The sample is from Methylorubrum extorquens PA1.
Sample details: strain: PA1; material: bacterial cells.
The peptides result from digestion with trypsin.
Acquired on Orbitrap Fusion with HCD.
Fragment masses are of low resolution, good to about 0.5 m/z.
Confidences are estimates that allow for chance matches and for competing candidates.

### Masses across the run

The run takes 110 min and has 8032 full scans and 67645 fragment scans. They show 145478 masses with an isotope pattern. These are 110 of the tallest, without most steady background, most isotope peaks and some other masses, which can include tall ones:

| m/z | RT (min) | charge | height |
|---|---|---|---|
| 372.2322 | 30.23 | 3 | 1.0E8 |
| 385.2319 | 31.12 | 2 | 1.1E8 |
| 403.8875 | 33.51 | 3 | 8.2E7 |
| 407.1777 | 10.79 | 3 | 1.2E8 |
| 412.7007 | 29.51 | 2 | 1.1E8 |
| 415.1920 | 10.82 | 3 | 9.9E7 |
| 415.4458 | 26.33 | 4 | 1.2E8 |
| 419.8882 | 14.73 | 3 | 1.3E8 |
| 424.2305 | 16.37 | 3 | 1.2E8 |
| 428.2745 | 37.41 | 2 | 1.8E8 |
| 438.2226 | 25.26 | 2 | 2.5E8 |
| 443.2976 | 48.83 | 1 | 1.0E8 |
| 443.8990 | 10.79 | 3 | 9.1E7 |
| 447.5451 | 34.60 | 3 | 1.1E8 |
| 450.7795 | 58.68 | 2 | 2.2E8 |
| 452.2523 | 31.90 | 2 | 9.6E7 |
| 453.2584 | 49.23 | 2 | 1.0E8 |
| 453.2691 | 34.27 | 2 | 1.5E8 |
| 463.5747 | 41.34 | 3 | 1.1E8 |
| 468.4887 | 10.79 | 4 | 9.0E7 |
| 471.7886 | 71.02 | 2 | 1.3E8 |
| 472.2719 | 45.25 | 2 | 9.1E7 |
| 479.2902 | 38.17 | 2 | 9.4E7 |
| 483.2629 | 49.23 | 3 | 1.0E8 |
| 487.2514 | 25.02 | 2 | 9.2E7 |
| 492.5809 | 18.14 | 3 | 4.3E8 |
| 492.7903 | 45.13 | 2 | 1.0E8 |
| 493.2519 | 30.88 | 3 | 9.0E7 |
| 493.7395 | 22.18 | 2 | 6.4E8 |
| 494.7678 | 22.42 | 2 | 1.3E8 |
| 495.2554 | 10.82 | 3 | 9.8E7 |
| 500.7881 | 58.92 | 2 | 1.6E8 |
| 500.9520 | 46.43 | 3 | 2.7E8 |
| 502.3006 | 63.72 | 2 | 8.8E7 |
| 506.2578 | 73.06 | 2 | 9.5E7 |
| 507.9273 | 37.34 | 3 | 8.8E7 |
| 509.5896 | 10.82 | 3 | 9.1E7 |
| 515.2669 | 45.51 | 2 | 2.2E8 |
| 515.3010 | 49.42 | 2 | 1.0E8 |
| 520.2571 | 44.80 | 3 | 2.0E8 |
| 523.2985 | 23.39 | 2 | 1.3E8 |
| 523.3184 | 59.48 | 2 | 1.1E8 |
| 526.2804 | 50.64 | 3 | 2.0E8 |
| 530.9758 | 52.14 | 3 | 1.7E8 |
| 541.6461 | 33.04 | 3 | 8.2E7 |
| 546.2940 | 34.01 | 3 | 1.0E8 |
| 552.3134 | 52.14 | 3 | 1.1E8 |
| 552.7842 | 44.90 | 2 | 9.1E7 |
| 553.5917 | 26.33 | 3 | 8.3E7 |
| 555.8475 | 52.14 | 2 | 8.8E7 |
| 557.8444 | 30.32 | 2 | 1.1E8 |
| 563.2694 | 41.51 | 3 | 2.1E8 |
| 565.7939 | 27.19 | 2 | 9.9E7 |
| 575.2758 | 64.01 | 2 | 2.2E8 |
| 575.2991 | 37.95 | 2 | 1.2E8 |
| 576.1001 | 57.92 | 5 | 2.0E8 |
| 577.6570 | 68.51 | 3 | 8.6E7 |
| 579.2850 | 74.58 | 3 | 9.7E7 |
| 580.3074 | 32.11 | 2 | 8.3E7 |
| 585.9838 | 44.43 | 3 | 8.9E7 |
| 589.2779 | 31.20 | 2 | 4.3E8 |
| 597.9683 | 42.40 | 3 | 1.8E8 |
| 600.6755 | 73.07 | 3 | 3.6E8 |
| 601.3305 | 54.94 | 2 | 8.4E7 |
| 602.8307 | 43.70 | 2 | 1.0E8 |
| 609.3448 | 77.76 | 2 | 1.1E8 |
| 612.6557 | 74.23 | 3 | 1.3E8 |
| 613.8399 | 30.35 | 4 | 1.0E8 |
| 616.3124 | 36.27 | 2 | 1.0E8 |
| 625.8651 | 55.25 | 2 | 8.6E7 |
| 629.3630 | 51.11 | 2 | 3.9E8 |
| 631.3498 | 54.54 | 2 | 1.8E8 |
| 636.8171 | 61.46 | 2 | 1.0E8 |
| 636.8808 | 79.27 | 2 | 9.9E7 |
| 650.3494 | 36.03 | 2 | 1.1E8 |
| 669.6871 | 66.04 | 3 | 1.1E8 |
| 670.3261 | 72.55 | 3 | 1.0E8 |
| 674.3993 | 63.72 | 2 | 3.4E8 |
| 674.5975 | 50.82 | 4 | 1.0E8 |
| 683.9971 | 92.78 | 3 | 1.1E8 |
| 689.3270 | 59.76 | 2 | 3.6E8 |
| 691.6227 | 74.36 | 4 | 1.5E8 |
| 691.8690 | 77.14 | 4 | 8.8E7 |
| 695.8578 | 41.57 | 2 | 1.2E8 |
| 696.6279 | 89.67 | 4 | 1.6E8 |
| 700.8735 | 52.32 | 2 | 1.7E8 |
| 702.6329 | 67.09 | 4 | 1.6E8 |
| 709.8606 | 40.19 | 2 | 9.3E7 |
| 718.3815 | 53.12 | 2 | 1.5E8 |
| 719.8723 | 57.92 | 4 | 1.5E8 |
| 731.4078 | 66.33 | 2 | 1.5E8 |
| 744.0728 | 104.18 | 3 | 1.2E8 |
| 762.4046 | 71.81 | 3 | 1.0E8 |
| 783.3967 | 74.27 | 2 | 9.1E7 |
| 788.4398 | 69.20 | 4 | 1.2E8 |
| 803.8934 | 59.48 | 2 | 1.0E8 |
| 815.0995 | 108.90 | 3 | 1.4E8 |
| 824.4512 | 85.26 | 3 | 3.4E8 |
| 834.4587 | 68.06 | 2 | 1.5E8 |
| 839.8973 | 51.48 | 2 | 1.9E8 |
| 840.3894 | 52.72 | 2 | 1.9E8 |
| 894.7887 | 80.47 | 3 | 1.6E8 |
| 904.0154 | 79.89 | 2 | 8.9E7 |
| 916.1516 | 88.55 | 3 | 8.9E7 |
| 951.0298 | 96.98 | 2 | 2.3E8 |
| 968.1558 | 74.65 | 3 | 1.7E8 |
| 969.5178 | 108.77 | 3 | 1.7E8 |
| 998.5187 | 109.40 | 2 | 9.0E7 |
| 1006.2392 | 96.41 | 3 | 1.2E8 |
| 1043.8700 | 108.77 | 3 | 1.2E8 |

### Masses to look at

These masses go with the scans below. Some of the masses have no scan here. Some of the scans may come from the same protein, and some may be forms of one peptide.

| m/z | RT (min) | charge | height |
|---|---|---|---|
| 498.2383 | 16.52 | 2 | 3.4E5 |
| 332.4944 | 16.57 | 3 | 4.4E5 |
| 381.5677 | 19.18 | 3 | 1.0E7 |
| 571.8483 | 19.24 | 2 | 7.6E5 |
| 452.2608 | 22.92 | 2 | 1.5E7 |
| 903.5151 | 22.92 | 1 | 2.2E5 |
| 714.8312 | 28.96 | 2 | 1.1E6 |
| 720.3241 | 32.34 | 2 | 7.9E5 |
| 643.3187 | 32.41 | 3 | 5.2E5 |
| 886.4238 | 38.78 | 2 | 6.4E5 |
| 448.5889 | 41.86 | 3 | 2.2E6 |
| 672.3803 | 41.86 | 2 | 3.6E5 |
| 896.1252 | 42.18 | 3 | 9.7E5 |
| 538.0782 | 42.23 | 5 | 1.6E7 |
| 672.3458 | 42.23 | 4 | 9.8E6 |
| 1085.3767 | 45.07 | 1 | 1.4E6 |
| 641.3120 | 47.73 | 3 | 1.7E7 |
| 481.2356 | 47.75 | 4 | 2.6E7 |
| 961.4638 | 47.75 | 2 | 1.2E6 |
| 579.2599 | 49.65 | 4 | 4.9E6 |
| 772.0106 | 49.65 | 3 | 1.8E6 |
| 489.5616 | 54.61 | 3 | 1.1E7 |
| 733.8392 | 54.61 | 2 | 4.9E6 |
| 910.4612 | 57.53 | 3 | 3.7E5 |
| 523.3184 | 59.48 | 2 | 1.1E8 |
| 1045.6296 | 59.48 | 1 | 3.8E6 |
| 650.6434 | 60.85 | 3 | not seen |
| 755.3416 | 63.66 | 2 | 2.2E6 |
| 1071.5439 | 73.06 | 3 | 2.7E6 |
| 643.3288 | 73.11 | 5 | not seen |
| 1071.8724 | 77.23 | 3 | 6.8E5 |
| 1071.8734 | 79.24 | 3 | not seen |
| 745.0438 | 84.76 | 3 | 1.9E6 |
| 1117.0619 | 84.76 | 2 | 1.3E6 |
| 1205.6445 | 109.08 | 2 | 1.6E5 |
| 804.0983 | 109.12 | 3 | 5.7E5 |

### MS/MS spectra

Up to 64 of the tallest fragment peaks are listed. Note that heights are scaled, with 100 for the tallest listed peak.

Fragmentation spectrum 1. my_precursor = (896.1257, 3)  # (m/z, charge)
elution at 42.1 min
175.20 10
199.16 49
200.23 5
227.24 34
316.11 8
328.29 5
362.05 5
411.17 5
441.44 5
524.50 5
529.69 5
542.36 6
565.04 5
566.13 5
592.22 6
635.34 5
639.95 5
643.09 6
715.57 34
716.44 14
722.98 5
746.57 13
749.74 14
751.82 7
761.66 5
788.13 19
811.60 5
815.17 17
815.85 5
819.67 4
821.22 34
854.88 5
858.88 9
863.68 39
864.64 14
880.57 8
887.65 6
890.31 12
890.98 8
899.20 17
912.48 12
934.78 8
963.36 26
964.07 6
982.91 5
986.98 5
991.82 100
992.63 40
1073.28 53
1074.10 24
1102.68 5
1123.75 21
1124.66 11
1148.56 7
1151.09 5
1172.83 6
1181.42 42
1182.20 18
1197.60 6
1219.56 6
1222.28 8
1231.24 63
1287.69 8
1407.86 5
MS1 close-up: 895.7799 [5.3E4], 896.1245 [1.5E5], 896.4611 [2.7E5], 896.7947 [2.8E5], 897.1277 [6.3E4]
Peaks accounted for: {"y1+ +R": 175.20, "y6+": 715.57, "y10+": 1102.68, "y15++": 746.57, "y16++ +H": 815.17, "y17++ +P": 863.68, "y18++ +A": 899.20, "y19++ +A": 934.78, "y20++ +G": 963.36, "y21++ +G": 991.82, "y22++ +Y": 1073.28, "y23++ +T": 1123.75, "y23+++": 749.74, "y24++ +D": 1181.42, "y24+++": 788.13, "y25+++ +V": 821.22, "y26+++ +I": 858.88, "b2+ +II": 227.24, "b4+ +VD": 441.44, "b5+ +T": 542.36, "b8+ +YGG": 819.67, "b5-H2O+": 524.50, "a2+": 199.16, "y6+ iso1": 716.44}
Match: IIVDTYGGAAPHGGGAFSGKDPTKVDR (prob. 99%)

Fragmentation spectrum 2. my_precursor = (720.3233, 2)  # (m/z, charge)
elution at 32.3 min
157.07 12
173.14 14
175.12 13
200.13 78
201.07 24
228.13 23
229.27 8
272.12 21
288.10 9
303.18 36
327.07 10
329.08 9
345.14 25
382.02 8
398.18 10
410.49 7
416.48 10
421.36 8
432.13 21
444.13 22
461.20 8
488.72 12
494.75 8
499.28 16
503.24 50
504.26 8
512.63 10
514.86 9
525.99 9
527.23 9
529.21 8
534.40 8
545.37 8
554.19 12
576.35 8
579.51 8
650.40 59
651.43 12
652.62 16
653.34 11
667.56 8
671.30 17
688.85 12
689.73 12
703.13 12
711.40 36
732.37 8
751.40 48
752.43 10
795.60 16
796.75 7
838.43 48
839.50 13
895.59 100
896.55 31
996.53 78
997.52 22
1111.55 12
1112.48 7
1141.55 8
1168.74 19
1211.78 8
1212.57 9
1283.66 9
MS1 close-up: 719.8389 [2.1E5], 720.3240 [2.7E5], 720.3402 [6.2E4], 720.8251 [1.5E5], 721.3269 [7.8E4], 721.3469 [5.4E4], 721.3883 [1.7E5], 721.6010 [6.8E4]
Peaks accounted for: {"y1+ +R": 175.12, "y3+ +GA": 303.18, "y4+ +E": 432.13, "y5+ +A": 503.24, "y6+ +F": 650.40, "y7+ +T": 751.40, "y8+ +S": 838.43, "y9+ +G": 895.59, "y10+ +T": 996.53, "y11+ +D": 1111.55, "y13+ +DG": 1283.66, "b2+ +VG": 157.07, "b3+ +D": 272.12, "b4+ +G": 329.08, "b5+ +D": 444.13, "b6+ +T": 545.37, "y2-H2O+": 228.13, "b8-H2O+": 671.30, "prec-H2O++": 711.40, "y5+ iso1": 504.26, "y6+ iso1": 651.43, "y7+ iso1": 752.43, "y8+ iso1": 839.50, "y9+ iso1": 896.55, "y10+ iso1": 997.52, "y11+ iso1": 1112.48}
Match: VGDGDTGSTFAEGAR (prob. 99%)

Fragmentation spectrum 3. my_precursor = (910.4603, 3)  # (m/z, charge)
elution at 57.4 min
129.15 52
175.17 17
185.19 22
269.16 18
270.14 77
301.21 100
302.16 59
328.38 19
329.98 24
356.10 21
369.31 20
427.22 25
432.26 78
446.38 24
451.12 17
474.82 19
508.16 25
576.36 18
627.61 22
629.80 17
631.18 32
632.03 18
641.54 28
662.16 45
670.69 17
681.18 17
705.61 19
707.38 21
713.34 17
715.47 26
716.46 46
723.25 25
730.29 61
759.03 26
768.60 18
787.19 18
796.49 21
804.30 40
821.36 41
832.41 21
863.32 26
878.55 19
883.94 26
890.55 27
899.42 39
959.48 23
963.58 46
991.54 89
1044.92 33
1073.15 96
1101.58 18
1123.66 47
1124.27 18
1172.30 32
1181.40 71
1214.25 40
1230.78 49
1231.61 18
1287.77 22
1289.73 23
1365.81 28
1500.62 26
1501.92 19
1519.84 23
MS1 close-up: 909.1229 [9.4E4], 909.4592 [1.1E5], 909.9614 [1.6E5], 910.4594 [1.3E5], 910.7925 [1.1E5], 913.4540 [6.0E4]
Peaks accounted for: {"y1+ +R": 175.17, "y6+": 715.47, "y17++": 863.32, "y18++ +A": 899.42, "y21++ +GGA": 991.54, "y22++ +Y": 1073.15, "y23++ +T": 1123.66, "y24++ +D": 1181.40, "y25++ +V": 1230.78, "b2+ +(+43.01)-II": 270.14, "b3+ +V": 369.31, "b3++": 185.19, "b11+": 1101.58, "b15++": 705.61, "b6-H2O+": 730.29, "a1+": 129.15}
Match: (+43.01)-IIVDTYGGAAPHGGGAFSGKDPTKVDR (prob. 30%)

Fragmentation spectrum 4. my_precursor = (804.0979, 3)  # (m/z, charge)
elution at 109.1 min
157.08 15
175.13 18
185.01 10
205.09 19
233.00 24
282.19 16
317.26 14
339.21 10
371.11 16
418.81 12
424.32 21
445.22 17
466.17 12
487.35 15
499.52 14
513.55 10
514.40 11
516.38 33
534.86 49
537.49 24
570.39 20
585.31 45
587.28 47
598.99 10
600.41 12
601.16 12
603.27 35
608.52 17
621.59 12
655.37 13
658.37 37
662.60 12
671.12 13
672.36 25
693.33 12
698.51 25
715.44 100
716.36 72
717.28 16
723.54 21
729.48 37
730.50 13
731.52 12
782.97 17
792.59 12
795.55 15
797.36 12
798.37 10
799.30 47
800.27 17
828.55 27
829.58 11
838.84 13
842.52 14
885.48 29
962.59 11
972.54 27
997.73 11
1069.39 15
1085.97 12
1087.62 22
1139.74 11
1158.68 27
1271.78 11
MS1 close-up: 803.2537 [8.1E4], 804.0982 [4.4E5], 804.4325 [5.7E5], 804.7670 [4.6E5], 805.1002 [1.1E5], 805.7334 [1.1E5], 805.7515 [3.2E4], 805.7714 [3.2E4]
Peaks accounted for: {"y1+ +R": 175.13, "y3+ +AA": 317.26, "y4+ +Q": 445.22, "y5+ +A": 516.38, "y6+ +A": 587.28, "y7+ +A": 658.37, "y18++": 799.30, "b2+ +TM": 233.00, "b6+": 603.27, "b14++": 655.37, "y1-H2O+": 157.08, "b6-H2O+": 585.31, "a2+": 205.09}
Match: TMLDAAIPAVAALAASGLDAAAQAAR (prob. 90%)

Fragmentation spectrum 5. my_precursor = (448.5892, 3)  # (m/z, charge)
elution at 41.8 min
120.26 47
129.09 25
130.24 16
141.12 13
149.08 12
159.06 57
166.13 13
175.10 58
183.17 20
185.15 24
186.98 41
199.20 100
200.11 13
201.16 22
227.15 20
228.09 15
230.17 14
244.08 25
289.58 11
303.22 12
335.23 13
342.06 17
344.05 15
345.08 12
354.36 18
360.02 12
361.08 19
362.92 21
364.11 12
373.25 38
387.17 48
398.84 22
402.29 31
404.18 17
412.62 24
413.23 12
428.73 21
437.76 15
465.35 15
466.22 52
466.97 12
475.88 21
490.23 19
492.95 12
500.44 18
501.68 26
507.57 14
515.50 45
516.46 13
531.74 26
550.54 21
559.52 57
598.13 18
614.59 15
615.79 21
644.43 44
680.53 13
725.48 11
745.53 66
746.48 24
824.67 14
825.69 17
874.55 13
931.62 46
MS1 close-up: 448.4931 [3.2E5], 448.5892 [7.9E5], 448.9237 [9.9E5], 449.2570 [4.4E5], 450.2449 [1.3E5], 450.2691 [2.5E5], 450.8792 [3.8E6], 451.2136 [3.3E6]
Peaks accounted for: {"y1+ +R": 175.10, "y2+ +K": 303.22, "y3+ +V": 402.29, "y4+ +L": 515.50, "y5+ +E": 644.43, "y6+ +T": 745.53, "y6++": 373.25, "y7+ +E": 874.55, "y7++": 437.76, "y8+ +G": 931.62, "y8++": 466.22, "y10++ +DA": 559.52, "y11++ +L": 615.79, "b2+ +LL": 227.15, "b4+ +DA": 413.23, "a2+": 199.20, "y4+ iso1": 516.46, "y6+ iso1": 746.48}
Match: LLDAGETELVKR (prob. 99%)

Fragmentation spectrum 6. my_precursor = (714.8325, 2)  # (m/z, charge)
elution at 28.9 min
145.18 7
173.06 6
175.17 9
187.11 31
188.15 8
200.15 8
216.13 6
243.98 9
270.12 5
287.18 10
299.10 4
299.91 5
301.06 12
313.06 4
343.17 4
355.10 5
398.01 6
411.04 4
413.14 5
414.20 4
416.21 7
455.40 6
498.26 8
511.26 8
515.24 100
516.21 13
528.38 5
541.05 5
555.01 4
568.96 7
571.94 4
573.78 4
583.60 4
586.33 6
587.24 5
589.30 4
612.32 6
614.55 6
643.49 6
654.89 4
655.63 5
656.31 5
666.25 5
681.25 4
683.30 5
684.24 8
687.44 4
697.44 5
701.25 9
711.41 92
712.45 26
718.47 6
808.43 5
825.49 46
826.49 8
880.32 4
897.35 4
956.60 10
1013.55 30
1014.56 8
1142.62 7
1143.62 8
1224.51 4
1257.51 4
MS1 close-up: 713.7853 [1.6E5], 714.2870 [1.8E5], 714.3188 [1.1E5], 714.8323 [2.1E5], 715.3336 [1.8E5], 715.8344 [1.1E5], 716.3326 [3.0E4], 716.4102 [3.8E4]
Peaks accounted for: {"y1+ +R": 175.17, "y4+ +PNE": 515.24, "y6+ +PV": 711.41, "y7+ +N": 825.49, "y8+ +M": 956.60, "y9+ +G": 1013.55, "y10+ +E": 1142.62, "y10++": 571.94, "b2+ +TA": 173.06, "b3+ +N": 287.18, "b4+ +E": 416.21, "b7+ +GMN": 718.47, "y7-NH3+": 808.43, "b3-NH3+": 270.12, "b6-H2O+": 586.33, "b7-NH3+": 701.25, "b9-NH3+": 897.35, "a2+": 145.18, "y4+ iso1": 516.21, "y6+ iso1": 712.45, "y7+ iso1": 826.49, "y9+ iso1": 1014.56}
Match: TANEGMNPVPNER (prob. 99%)

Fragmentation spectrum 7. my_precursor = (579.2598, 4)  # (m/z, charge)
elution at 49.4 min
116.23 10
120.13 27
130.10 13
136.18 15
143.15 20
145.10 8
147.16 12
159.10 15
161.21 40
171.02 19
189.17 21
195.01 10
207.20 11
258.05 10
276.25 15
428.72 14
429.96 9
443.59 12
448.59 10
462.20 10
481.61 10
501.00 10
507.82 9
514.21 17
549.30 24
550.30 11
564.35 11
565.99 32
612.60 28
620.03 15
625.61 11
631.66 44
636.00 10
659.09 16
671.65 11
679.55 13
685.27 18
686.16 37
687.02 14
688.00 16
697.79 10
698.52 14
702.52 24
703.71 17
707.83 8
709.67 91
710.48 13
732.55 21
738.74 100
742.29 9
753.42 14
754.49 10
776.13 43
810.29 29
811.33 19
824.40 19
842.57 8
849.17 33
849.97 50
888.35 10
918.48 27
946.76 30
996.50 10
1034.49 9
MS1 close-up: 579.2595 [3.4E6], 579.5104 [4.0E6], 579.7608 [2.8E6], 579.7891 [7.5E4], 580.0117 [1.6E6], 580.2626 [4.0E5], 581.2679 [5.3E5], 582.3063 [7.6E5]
Peaks accounted for: {"y1+ +K": 147.16, "y2+ +E": 276.25, "y3+ +W": 462.20, "y4+ +S": 549.30, "y6+ +GF": 753.42, "y9+ +ADG": 996.50, "y14++": 776.13, "y15++ +F": 849.17, "y17++ +GH": 946.76, "y17+++": 631.66, "y19+++ +AY": 709.67, "y20+++ +S": 738.74, "b2+ +TS": 189.17, "b2-H2O+": 171.02, "a2+": 161.21, "y7+ or b16++": 810.29, "Imm-F": 120.13, "Imm-Y": 136.18, "Imm-W": 159.10, "y4+ iso1": 550.30}
Match: TSAYGHFGREPDADGGFSWEK (prob. 99%)

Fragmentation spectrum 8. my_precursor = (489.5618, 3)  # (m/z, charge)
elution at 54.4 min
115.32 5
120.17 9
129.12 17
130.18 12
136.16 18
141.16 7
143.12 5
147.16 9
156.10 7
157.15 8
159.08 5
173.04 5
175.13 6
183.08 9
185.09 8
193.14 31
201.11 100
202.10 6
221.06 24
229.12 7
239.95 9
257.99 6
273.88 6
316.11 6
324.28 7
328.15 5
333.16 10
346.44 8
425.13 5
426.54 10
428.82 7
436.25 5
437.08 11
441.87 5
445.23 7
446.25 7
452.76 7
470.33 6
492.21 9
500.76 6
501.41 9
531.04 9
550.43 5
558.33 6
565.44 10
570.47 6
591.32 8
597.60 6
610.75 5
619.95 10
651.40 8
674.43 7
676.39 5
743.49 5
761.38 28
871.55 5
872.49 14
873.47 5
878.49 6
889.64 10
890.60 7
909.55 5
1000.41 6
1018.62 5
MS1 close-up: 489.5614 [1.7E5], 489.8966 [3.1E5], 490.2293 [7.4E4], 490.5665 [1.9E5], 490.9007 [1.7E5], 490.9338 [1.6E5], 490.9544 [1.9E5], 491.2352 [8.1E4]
Peaks accounted for: {"y1+ +K": 147.16, "y2+ +W": 333.16, "y3+ +H": 470.33, "y5+ +GF": 674.43, "y6+ +S": 761.38, "y7+ +Q": 889.64, "y8+ +E": 1018.62, "y9++ +Y": 591.32, "y10++ +G": 619.95, "y11++ +I": 676.39, "b2+ +DI": 229.12, "y1-H2O+": 129.12, "y7-NH3+": 872.49, "a2+": 201.11, "Imm-F": 120.17, "Imm-Y": 136.16, "Imm-W": 159.08, "y7-NH3+ iso1": 873.47, "y7+ iso1": 890.60}
Match: DIGYEQSGFHWK (prob. 99%)

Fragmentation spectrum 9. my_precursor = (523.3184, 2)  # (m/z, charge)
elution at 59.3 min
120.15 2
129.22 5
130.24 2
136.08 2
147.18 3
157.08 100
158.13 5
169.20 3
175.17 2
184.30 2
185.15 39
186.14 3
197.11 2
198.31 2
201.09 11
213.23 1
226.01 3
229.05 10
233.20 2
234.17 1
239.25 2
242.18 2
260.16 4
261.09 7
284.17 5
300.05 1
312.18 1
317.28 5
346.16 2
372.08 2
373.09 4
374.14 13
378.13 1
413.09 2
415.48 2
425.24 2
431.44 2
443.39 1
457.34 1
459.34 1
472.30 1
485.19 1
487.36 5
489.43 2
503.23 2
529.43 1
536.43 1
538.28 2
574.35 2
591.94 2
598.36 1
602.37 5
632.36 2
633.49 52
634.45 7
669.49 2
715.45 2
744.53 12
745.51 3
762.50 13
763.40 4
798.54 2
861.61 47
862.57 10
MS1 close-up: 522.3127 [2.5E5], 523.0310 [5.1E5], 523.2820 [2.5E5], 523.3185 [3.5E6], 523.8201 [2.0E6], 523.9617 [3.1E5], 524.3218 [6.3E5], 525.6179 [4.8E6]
Peaks accounted for: {"y1+ +K": 147.18, "y2+ +L": 260.16, "y5+ +PYI": 633.49, "y5++": 317.28, "y6+ +E": 762.50, "y7+ +V": 861.61, "y7++": 431.44, "b2+ +AI": 185.15, "b3+ +V": 284.17, "y1-H2O+": 129.22, "y6-H2O+": 744.53, "a2+": 157.08, "Imm-Y": 136.08, "y5+ iso1": 634.45, "y6+ iso1": 763.40, "y7+ iso1": 862.57}
Match: AIVEPYILK (prob. 99%)

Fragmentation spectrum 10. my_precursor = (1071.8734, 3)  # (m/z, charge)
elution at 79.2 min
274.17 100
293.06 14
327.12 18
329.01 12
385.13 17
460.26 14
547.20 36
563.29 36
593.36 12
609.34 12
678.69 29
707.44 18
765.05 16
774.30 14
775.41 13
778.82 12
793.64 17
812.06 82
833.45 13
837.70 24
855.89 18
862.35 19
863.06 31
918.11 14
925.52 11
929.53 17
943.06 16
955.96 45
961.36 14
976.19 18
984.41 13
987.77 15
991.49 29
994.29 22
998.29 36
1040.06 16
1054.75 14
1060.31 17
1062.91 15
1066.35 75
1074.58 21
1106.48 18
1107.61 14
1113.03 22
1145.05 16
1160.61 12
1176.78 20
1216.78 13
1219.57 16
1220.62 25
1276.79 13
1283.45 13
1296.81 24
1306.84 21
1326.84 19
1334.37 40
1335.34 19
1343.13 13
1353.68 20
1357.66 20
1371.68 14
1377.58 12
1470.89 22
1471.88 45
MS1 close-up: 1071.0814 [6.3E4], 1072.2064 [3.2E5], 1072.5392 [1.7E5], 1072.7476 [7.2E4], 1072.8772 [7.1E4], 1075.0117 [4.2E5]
Peaks accounted for: {"y2+ +VR": 274.17, "y4+ +AD": 460.26, "y5+ +S": 547.20, "y8+ +SLD": 862.35, "y9+ +E": 991.49, "y10+ +D": 1106.48, "y11+ +L": 1219.57, "y14++ +TQH": 793.64, "y17++ +VLS": 943.06, "y26+++": 955.96, "b5+": 563.29, "b11+": 1216.78, "b17++": 929.53, "b18++ +H": 998.29, "b21++ +LDE": 1176.78, "b23++ +SL": 1276.79, "b24++ +D": 1334.37, "b25++ +S": 1377.58, "b27++ +AD": 1470.89, "b19++ or y19-H2O++": 1054.75, "y10+ iso1": 1107.61}
Match: YAN(+0.98)GRPVEVTQIVLSTQHLDESLDSADVR (prob. 98%)

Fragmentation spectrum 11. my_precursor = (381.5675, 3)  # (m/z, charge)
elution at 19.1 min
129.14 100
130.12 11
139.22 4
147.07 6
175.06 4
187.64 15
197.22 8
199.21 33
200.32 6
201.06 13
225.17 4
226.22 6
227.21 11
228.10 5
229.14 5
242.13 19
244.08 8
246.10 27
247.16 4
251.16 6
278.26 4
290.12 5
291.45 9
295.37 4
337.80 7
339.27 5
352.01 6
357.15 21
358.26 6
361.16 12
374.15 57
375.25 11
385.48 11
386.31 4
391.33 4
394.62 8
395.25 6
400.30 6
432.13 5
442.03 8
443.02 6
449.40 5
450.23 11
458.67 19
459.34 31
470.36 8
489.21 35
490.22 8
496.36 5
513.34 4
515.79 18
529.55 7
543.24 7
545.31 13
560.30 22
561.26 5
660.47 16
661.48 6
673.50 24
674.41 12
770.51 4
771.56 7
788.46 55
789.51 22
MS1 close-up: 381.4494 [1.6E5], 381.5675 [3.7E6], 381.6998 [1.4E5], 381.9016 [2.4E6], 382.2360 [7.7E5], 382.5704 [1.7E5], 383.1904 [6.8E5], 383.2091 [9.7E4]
Peaks accounted for: {"y1+ +K": 147.07, "y3+ +AR": 374.15, "y4+ +D": 489.21, "y5+ +A": 560.30, "y6+ +L": 673.50, "y7+ +D": 788.46, "y8++ +K": 458.67, "y9++ +L": 515.79, "b2+ +IL": 227.21, "b4+ +KD": 470.36, "b7++ +LAD": 385.48, "y1-H2O+": 129.14, "y3-NH3+": 357.15, "a2+": 199.21, "y3++ or y5+++": 187.64, "y3-NH3+ iso1": 358.26, "y3+ iso1": 375.25, "y4+ iso1": 490.22, "y5+ iso1": 561.26, "y6+ iso1": 674.41, "y7+ iso1": 789.51}
Match: ILKDLADARK (prob. 99%)

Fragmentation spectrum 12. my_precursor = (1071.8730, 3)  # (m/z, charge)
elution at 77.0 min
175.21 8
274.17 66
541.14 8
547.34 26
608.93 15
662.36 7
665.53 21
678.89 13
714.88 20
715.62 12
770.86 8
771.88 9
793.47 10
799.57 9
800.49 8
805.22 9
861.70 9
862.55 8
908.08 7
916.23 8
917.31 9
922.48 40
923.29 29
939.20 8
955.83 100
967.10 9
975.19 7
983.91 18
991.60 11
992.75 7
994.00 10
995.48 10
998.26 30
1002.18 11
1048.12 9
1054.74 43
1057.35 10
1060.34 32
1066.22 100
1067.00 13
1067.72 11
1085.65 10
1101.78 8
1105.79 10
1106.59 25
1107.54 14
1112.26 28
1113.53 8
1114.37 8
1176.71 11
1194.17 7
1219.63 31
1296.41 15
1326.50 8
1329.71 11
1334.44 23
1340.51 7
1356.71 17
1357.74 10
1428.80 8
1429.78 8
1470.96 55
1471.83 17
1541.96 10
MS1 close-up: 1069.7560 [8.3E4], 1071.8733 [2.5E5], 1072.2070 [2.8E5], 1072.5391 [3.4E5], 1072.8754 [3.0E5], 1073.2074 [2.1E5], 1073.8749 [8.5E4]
The same precursor as scan 10, but 2 min earlier. Shared peaks include that scan's b27++, y2+, y5+, y9+, y10+, y11+, y14++ and y26+++.
Peaks accounted for: {"y1+ +R": 175.21, "y2+ +V": 274.17, "y5+ +SAD": 547.34, "y6+ +D": 662.36, "y9+ +ESL": 991.60, "y10+ +D": 1106.59, "y11+ +L": 1219.63, "y12+ +H": 1356.71, "y12++": 678.89, "y14++ +TQ": 793.47, "y20++": 1114.37, "y24++": 1326.50, "y26+++ +GR": 955.83, "y27+++ +N(+0.98)": 994.00, "b11++": 608.93, "b12+ +I": 1329.71, "b12++": 665.53, "b13+ +V": 1428.80, "b13++": 714.88, "b14+ +L": 1541.96, "b14++": 771.88, "b18++": 998.26, "b19++ +L": 1054.74, "b20++ +D": 1112.26, "b21++ +E": 1176.71, "b24++ +SLD": 1334.44, "b27++ +SAD": 1470.96, "prec-H2O+++": 1066.22, "y9+ iso1": 992.75, "y10+ iso1": 1107.54, "y12+ iso1": 1357.74, "b13+ iso1": 1429.78}
Match: YAN(+0.98)GRPVEVTQIVLSTQHLDESLDSADVR (prob. 70%); YANGRPVEVTQ(+0.98)IVLSTQHLDESLDSADVR (prob. 10%)
The fragments leave the site open.

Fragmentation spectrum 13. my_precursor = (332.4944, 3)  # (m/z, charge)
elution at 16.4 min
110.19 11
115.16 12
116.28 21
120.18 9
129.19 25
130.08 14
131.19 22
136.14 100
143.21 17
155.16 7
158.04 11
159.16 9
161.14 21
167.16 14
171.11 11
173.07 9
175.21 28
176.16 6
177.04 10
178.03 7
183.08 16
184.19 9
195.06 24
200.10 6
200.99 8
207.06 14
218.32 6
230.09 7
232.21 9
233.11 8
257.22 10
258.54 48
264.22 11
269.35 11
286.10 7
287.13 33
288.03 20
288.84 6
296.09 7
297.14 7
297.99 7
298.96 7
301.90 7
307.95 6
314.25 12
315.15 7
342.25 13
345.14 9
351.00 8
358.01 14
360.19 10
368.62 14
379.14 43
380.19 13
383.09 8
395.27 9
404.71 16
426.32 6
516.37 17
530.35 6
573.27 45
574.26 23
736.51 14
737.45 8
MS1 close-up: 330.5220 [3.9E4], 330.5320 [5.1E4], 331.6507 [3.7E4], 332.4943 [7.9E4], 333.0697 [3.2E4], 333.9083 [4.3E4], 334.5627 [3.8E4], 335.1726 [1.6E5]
Peaks accounted for: {"y1+ +R": 175.21, "y3+ +FG": 379.14, "y4+ +H": 516.37, "y4++": 258.54, "y5+ +G": 573.27, "y5++": 287.13, "y6+ +Y": 736.51, "b7++": 383.09, "b2-H2O+": 171.11, "a2+": 161.14, "y2+ or a3+": 232.21, "Imm-H": 110.19, "Imm-F": 120.18, "Imm-Y": 136.14, "y3+ iso1": 380.19, "y6+ iso1": 737.45}
Match: TSAYGHFGR (prob. 99%)

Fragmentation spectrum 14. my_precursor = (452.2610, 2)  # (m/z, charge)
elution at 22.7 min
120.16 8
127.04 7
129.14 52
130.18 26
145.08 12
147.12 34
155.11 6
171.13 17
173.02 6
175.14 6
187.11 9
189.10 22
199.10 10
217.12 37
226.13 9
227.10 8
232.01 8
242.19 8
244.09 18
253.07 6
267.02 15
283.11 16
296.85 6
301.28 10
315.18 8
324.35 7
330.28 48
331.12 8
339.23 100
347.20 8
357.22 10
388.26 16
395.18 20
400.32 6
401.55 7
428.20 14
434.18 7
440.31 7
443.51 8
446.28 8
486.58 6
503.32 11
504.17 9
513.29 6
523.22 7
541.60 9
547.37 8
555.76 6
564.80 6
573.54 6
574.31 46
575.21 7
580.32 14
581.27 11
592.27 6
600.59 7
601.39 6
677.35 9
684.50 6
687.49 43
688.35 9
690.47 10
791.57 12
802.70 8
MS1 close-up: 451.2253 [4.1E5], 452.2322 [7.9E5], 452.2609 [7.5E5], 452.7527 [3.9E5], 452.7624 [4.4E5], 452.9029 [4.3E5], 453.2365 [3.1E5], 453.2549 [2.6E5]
Peaks accounted for: {"y1+ +K": 147.12, "y3+ +KL": 388.26, "y4+ +D": 503.32, "y5+ +A": 574.31, "y6+ +L": 687.49, "b2+ +TD": 217.12, "b3+ +L": 330.28, "y1-H2O+": 129.14, "y2-H2O+": 242.19, "b2-H2O+": 199.10, "a2+": 189.10, "y5+ iso1": 575.21, "y6+ iso1": 688.35}
Match: TDLADKLK (prob. 99%)

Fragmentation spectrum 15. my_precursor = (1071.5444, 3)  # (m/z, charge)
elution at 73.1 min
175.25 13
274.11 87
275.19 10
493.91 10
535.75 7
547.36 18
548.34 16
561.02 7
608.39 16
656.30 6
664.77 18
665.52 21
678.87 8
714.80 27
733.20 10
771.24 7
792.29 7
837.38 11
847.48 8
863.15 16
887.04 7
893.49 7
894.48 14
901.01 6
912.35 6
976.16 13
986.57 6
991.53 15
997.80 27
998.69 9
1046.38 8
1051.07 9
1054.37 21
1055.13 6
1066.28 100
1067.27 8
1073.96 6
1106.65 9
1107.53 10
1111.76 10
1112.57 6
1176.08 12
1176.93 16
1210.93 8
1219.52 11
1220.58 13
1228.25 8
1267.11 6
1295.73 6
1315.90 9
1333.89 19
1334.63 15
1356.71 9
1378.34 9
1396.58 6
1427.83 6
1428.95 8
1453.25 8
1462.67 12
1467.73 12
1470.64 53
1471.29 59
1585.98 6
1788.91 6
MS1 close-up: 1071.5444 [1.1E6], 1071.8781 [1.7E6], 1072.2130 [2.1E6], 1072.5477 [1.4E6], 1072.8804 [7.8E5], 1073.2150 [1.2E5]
Relative to scan 10, this peptide measures about 0.99 Da lighter. Shared peaks include that scan's b18++, b24++, b27++, y2+, y5+, y9+ and y10+.
Peaks accounted for: {"y1+ +R": 175.25, "y2+ +V": 274.11, "y5+ +SAD": 547.36, "y9+": 991.53, "y10+ +D": 1106.65, "y12+ +HL": 1356.71, "y12++": 678.87, "y14+ +TQ": 1585.98, "y15++ +S": 837.38, "y16++ +L": 893.49, "y22++": 1228.25, "b9+": 986.57, "b9++": 493.91, "b11++ +TQ": 608.39, "b12++ +I": 664.77, "b13+ +V": 1427.83, "b13++": 714.80, "b14++ +L": 771.24, "b18++": 997.80, "b19++ +L": 1054.37, "b20++ +D": 1111.76, "b21++ +E": 1176.08, "b24++ +SLD": 1333.89, "b27++ +SAD": 1470.64, "y13-NH3+": 1467.73, "b22-H2O++": 1210.93, "b23-H2O++": 1267.11}
Match: YANGRPVEVTQIVLSTQHLDESLDSADVR (prob. 99%)

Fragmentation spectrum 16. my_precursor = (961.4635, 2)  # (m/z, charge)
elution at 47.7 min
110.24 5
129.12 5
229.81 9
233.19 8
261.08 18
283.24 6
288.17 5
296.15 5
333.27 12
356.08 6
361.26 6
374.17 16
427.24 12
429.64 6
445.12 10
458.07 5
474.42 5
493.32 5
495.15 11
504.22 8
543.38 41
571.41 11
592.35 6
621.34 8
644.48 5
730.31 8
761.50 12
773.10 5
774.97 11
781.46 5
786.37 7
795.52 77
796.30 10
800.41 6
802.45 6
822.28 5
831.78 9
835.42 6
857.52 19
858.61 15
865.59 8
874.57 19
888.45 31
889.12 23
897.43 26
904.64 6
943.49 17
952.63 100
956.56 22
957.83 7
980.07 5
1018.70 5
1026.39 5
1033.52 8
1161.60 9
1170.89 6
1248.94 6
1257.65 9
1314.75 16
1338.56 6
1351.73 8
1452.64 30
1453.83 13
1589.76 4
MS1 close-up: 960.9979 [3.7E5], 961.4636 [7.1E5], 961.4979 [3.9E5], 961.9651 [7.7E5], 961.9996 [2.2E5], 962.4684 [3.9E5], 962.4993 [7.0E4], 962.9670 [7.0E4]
Relative to scan 8, the neutral mass is about 455.25 Da heavier. Shared peaks include scan 8's y2+, y6+ and y8+.
Peaks accounted for: {"y2+ +WK": 333.27, "y6+": 761.50, "y8+ +EQ": 1018.70, "y11+ +IGY": 1351.73, "y15++": 897.43, "b5+": 571.41, "b8+ +IGY": 904.64, "b9+ +E": 1033.52, "b10+ +Q": 1161.60, "b13+ +SGF": 1452.64, "b14+ +H": 1589.76, "b14++": 795.52, "b15++ +W": 888.45, "y1-H2O+": 129.12, "b3-NH3+": 283.24, "a5+": 543.38, "prec-H2O++": 952.63, "Imm-H": 110.24, "b13+ iso1": 1453.83}
Match: EAVRDIGYEQSGFHWK (prob. 99%)

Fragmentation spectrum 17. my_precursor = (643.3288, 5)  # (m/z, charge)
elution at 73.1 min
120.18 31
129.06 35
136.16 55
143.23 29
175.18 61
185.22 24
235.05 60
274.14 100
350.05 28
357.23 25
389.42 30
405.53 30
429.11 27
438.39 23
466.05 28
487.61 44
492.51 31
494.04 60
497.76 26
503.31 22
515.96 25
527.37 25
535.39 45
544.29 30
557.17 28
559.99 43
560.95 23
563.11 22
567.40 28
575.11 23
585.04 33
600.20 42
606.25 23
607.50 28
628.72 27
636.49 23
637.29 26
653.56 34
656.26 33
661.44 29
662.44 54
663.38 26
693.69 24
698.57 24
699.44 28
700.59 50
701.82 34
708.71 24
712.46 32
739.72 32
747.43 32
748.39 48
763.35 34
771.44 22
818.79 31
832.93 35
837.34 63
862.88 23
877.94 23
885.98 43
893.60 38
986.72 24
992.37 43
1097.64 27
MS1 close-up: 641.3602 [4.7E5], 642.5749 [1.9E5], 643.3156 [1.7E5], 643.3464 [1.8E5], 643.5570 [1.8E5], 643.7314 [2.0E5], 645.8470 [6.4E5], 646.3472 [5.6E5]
The same neutral mass as scan 15, in a different charge state and at about the same time. Shared peaks include that scan's b9++, y1+, y2+, y15++ and y16++.
Peaks accounted for: {"y1+ +R": 175.18, "y2+ +V": 274.14, "y3+ +D": 389.42, "y6+ +DSA": 662.44, "y15++": 837.34, "y16++ +L": 893.60, "b2+ +YA": 235.05, "b9++": 494.04, "b10++ or b5-H2O+": 544.29, "Imm-Y": 136.16, "y6+ iso1": 663.38}
Match: YANGRPVEVTQIVLSTQHLDESLDSADVR (prob. 90%)

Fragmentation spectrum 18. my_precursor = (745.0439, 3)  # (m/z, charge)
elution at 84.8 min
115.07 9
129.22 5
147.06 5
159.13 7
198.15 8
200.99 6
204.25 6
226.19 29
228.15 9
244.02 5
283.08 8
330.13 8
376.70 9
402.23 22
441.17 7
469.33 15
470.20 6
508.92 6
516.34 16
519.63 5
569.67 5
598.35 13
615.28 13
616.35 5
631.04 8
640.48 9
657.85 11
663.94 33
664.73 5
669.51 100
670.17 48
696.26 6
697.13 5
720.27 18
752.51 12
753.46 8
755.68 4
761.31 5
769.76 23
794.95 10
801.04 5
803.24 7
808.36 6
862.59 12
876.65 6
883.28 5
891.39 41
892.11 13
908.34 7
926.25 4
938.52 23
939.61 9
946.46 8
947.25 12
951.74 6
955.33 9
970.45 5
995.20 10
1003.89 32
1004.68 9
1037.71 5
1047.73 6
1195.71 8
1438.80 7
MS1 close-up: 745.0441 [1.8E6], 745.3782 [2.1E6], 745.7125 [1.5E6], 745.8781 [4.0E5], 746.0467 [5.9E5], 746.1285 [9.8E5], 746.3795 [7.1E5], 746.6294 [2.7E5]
Peaks accounted for: {"y1+ +K": 147.06, "y2+ +G": 204.25, "y4+ +PT": 402.23, "y5+ +N": 516.34, "y6+ +V": 615.28, "y7+ +H": 752.51, "y7++": 376.70, "y8+ +W": 938.52, "y9+ +V": 1037.71, "y11+ +GT": 1195.71, "y13+ +NE": 1438.80, "y13++": 720.27, "y14++ +V": 769.76, "y15++ +W": 862.59, "y17++ +QG": 955.33, "y18++ +P": 1003.89, "y18+++": 669.51, "b1+ +(+43.01)-A": 115.07, "b2+ +L": 228.15, "b6+": 696.26, "b14-H2O++": 801.04, "y11++ or y6-NH3+": 598.35, "y16++ or b8-H2O+": 891.39, "Imm-W": 159.13, "y6+ iso1": 616.35, "y8+ iso1": 939.61}
Match: (+43.01)-ALPQGWVNEGTVWHVNPTGK (prob. 85%)

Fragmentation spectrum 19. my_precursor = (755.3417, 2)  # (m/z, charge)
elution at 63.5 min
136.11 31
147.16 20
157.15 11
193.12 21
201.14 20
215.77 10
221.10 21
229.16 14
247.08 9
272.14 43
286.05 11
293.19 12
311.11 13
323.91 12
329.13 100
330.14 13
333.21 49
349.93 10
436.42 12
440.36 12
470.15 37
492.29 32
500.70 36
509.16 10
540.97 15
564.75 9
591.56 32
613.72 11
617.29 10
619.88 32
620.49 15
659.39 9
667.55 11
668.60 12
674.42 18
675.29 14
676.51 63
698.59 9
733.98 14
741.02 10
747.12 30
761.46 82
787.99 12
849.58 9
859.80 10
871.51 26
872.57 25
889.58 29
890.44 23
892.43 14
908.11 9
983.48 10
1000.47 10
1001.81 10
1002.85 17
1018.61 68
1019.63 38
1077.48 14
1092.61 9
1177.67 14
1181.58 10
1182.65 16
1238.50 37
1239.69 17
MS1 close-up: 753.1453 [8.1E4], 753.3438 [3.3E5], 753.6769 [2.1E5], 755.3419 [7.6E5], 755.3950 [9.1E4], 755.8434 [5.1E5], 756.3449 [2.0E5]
Relative to scan 8, this peptide measures about 43.01 Da heavier. Recurring here: that scan's y3+, y5+, y6+, y7+, y8+, y9++, y10++ and y11++. Moved by the same mass: that scan's b2+ to 272.14.
Peaks accounted for: {"y1+ +K": 147.16, "y2+ +W": 333.21, "y3+ +H": 470.15, "y4+ +F": 617.29, "y5+ +G": 674.42, "y6+ +S": 761.46, "y7+ +Q": 889.58, "y8+ +E": 1018.61, "y9+ +Y": 1181.58, "y9++": 591.56, "y10+ +G": 1238.50, "y10++": 619.88, "y11++ +I": 676.51, "b2+ +(+43.01)-DI": 272.14, "b3+ +G": 329.13, "b4+ +Y": 492.29, "b10+": 1177.67, "y8-H2O+": 1000.47, "b3-H2O+": 311.11, "Imm-Y": 136.11, "y8+ iso1": 1019.63, "y10+ iso1": 1239.69}
Match: (+43.01)-DIGYEQSGFHWK (prob. 85%)

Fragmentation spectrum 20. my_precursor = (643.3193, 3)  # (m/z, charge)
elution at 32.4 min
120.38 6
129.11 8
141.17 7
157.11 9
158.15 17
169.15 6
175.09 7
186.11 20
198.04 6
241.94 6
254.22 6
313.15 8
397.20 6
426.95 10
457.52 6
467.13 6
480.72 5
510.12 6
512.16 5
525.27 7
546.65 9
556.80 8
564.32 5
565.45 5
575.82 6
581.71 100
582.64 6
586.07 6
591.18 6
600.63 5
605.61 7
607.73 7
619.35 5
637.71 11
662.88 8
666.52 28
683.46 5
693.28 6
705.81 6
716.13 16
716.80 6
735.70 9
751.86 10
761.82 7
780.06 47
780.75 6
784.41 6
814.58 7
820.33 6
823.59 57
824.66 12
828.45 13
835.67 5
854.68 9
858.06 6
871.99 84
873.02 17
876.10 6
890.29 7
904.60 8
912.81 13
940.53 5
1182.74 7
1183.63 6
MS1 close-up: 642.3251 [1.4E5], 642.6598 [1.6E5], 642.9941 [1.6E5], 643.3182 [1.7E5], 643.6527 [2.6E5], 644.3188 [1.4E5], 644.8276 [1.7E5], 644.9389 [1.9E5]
Peaks accounted for: {"y1+ +R": 175.09, "y8++": 480.72, "y11++ +NQE": 666.52, "y12++ +V": 716.13, "y13++ +A": 751.86, "y14++ +G": 780.06, "y15++ +S": 823.59, "y16++ +P": 871.99, "y16+++": 581.71, "b2+ +NA": 186.11, "b5+ +PSG": 426.95, "y1-H2O+": 157.11, "b2-NH3+": 169.15, "b8-H2O+": 693.28, "a2+ or y1-NH3+": 158.15, "prec-H2O+++": 637.71}
Match: NAPSGAVNQEGQEIAMRR (prob. 90%)

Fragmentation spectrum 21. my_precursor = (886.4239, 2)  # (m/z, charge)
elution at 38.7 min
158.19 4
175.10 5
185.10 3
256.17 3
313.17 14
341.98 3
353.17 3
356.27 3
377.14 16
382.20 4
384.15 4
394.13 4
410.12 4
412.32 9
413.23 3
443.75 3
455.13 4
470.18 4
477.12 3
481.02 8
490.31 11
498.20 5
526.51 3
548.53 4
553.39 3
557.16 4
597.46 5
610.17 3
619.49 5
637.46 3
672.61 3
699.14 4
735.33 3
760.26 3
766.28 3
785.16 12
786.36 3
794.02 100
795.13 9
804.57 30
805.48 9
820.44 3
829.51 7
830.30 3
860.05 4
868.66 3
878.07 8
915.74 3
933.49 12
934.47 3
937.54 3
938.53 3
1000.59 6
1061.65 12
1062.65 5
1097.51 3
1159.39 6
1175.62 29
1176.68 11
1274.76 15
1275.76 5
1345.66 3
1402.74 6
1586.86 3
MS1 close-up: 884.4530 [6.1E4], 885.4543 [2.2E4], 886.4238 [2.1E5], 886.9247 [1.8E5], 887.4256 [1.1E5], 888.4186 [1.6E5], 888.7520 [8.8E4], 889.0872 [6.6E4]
Peaks accounted for: {"y1+ +R": 175.10, "y3+ +AM": 377.14, "y4+ +I": 490.31, "y5+ +E": 619.49, "y7+ +GQ": 804.57, "y8+ +E": 933.49, "y9+ +Q": 1061.65, "y10+ +N": 1175.62, "y11+ +V": 1274.76, "y12+ +A": 1345.66, "y13+ +G": 1402.74, "y15+ +PS": 1586.86, "y15++": 794.02, "y16++ +A": 829.51, "b6+": 498.20, "b7+ +V": 597.46, "y15-H2O++": 785.16, "b4-NH3+": 353.17, "b5-NH3+": 410.12, "b6-NH3+": 481.02, "a6+": 470.18, "y7+ iso1": 805.48, "y8+ iso1": 934.47, "y9+ iso1": 1062.65, "y10+ iso1": 1176.68, "y11+ iso1": 1275.76}
Match: NAPSGAVNQEGQEIAMR (prob. 99%)

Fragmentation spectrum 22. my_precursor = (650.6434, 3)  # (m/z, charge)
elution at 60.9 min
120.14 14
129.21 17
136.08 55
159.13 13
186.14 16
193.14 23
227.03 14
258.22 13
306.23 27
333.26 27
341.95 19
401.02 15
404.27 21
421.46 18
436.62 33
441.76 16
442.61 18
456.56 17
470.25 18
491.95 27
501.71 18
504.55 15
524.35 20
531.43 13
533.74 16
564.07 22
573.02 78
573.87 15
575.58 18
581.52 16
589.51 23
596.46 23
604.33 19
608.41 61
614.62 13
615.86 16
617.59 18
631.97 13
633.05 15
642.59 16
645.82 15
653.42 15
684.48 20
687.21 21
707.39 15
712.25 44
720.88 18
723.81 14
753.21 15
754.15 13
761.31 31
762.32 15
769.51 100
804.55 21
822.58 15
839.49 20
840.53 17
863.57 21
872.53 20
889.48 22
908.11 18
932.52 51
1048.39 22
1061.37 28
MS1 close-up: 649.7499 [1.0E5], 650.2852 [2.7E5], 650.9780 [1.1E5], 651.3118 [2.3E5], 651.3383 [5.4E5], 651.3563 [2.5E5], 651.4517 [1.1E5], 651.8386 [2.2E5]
Against scan 16, the neutral mass is about 28.00 Da heavier. Recurring here: that scan's y2+ and y6+. Shifted by that mass: scan 16's b8+ to 932.52, b9+ to 1061.37.
Peaks accounted for: {"y2+ +WK": 333.26, "y3+ +H": 470.25, "y6+ +SGF": 761.31, "y7+ +Q": 889.48, "b6+": 712.25, "b7+ +G": 769.51, "b8+ +Y": 932.52, "b9+ +E": 1061.37, "b9++": 531.43, "y1-H2O+": 129.21, "Imm-F": 120.14, "Imm-Y": 136.08, "Imm-W": 159.13, "y6+ iso1": 762.32}
Match: (+27.99)-EAVRDIGYEQSGFHWK (prob. 55%)

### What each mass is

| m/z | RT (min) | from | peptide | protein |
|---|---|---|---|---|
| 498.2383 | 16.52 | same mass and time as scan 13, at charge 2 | TSAYGHFGR | metK |
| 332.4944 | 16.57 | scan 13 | TSAYGHFGR | metK |
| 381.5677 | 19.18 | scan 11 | ILKDLADARK | metK |
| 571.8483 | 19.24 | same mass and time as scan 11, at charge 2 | ILKDLADARK | metK |
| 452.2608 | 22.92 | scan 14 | TDLADKLK | metK |
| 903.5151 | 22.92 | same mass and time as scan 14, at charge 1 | TDLADKLK | metK |
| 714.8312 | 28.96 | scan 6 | TANEGMNPVPNER | Uncharacterized protein (A0AAX3W957) |
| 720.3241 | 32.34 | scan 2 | VGDGDTGSTFAEGAR | Glycerone kinase (B7KPG3) |
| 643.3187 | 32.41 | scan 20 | NAPSGAVNQEGQEIAMRR | Uncharacterized protein (A0AAX3W957) |
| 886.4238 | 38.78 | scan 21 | NAPSGAVNQEGQEIAMR | Uncharacterized protein (A0AAX3W957) |
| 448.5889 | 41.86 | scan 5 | LLDAGETELVKR | Uncharacterized protein (A0AAX3W957) |
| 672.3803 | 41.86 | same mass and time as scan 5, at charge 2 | LLDAGETELVKR | Uncharacterized protein (A0AAX3W957) |
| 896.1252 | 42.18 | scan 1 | IIVDTYGGAAPHGGGAFSGKDPTKVDR | metK |
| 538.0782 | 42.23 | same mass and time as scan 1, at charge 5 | IIVDTYGGAAPHGGGAFSGKDPTKVDR | metK |
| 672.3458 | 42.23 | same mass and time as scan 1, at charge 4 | IIVDTYGGAAPHGGGAFSGKDPTKVDR | metK |
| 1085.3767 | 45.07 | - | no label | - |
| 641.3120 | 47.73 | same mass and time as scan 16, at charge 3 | EAVRDIGYEQSGFHWK | metK |
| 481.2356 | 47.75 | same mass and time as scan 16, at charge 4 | EAVRDIGYEQSGFHWK | metK |
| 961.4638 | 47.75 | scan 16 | EAVRDIGYEQSGFHWK | metK |
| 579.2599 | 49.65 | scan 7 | TSAYGHFGREPDADGGFSWEK | metK |
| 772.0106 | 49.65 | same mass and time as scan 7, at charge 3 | TSAYGHFGREPDADGGFSWEK | metK |
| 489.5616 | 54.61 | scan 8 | DIGYEQSGFHWK | metK |
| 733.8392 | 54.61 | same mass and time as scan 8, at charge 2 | DIGYEQSGFHWK | metK |
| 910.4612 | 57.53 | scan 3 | (+43.01)-IIVDTYGGAAPHGGGAFSGKDPTKVDR (only a guess) | metK, if the peptide is right |
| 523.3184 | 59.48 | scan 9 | AIVEPYILK | metK |
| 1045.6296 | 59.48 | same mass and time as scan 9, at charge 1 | AIVEPYILK | metK |
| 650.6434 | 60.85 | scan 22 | (+27.99)-EAVRDIGYEQSGFHWK (uncertain) | metK, if the peptide is right |
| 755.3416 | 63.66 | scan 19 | (+43.01)-DIGYEQSGFHWK | metK |
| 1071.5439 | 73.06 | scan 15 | YANGRPVEVTQIVLSTQHLDESLDSADVR | metK |
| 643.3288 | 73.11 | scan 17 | YANGRPVEVTQIVLSTQHLDESLDSADVR | metK |
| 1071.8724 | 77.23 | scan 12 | YAN(+0.98)GRPVEVTQIVLSTQHLDESLDSADVR (uncertain) | metK, if the peptide is right |
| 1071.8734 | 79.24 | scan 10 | YAN(+0.98)GRPVEVTQIVLSTQHLDESLDSADVR | metK |
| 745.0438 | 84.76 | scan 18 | (+43.01)-ALPQGWVNEGTVWHVNPTGK | metK |
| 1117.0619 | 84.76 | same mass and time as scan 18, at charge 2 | (+43.01)-ALPQGWVNEGTVWHVNPTGK | metK |
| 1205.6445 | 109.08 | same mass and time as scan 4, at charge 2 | TMLDAAIPAVAALAASGLDAAAQAAR | Glycerone kinase (B7KPG3) |
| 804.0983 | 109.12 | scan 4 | TMLDAAIPAVAALAASGLDAAAQAAR | Glycerone kinase (B7KPG3) |

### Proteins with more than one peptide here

- Scans 1, 7, 8, 9, 10, 11, 13, 14, 15, 16, 17, 18 and 19: 10 peptides of S-adenosylmethionine synthase (metK, A9W731, Methylorubrum extorquens). These scans cover residues 76-91, 148-157, 178-235, 252-278 and 360-388 of its 391 residues. Scans 3, 12 and 22 may belong here too.
- Scans 2 and 4: 2 peptides of Glycerone kinase (Mchl_1158, B7KPG3, Methylorubrum extorquens). These scans cover residues 381-395 and 472-497 of its 545 residues.
- Scans 5, 6, 20 and 21: 4 peptides of Uncharacterized protein (KEC54_15680, A0AAX3W957, Methylorubrum extorquens). These scans cover residues 11-22 and 135-165 of its 170 residues.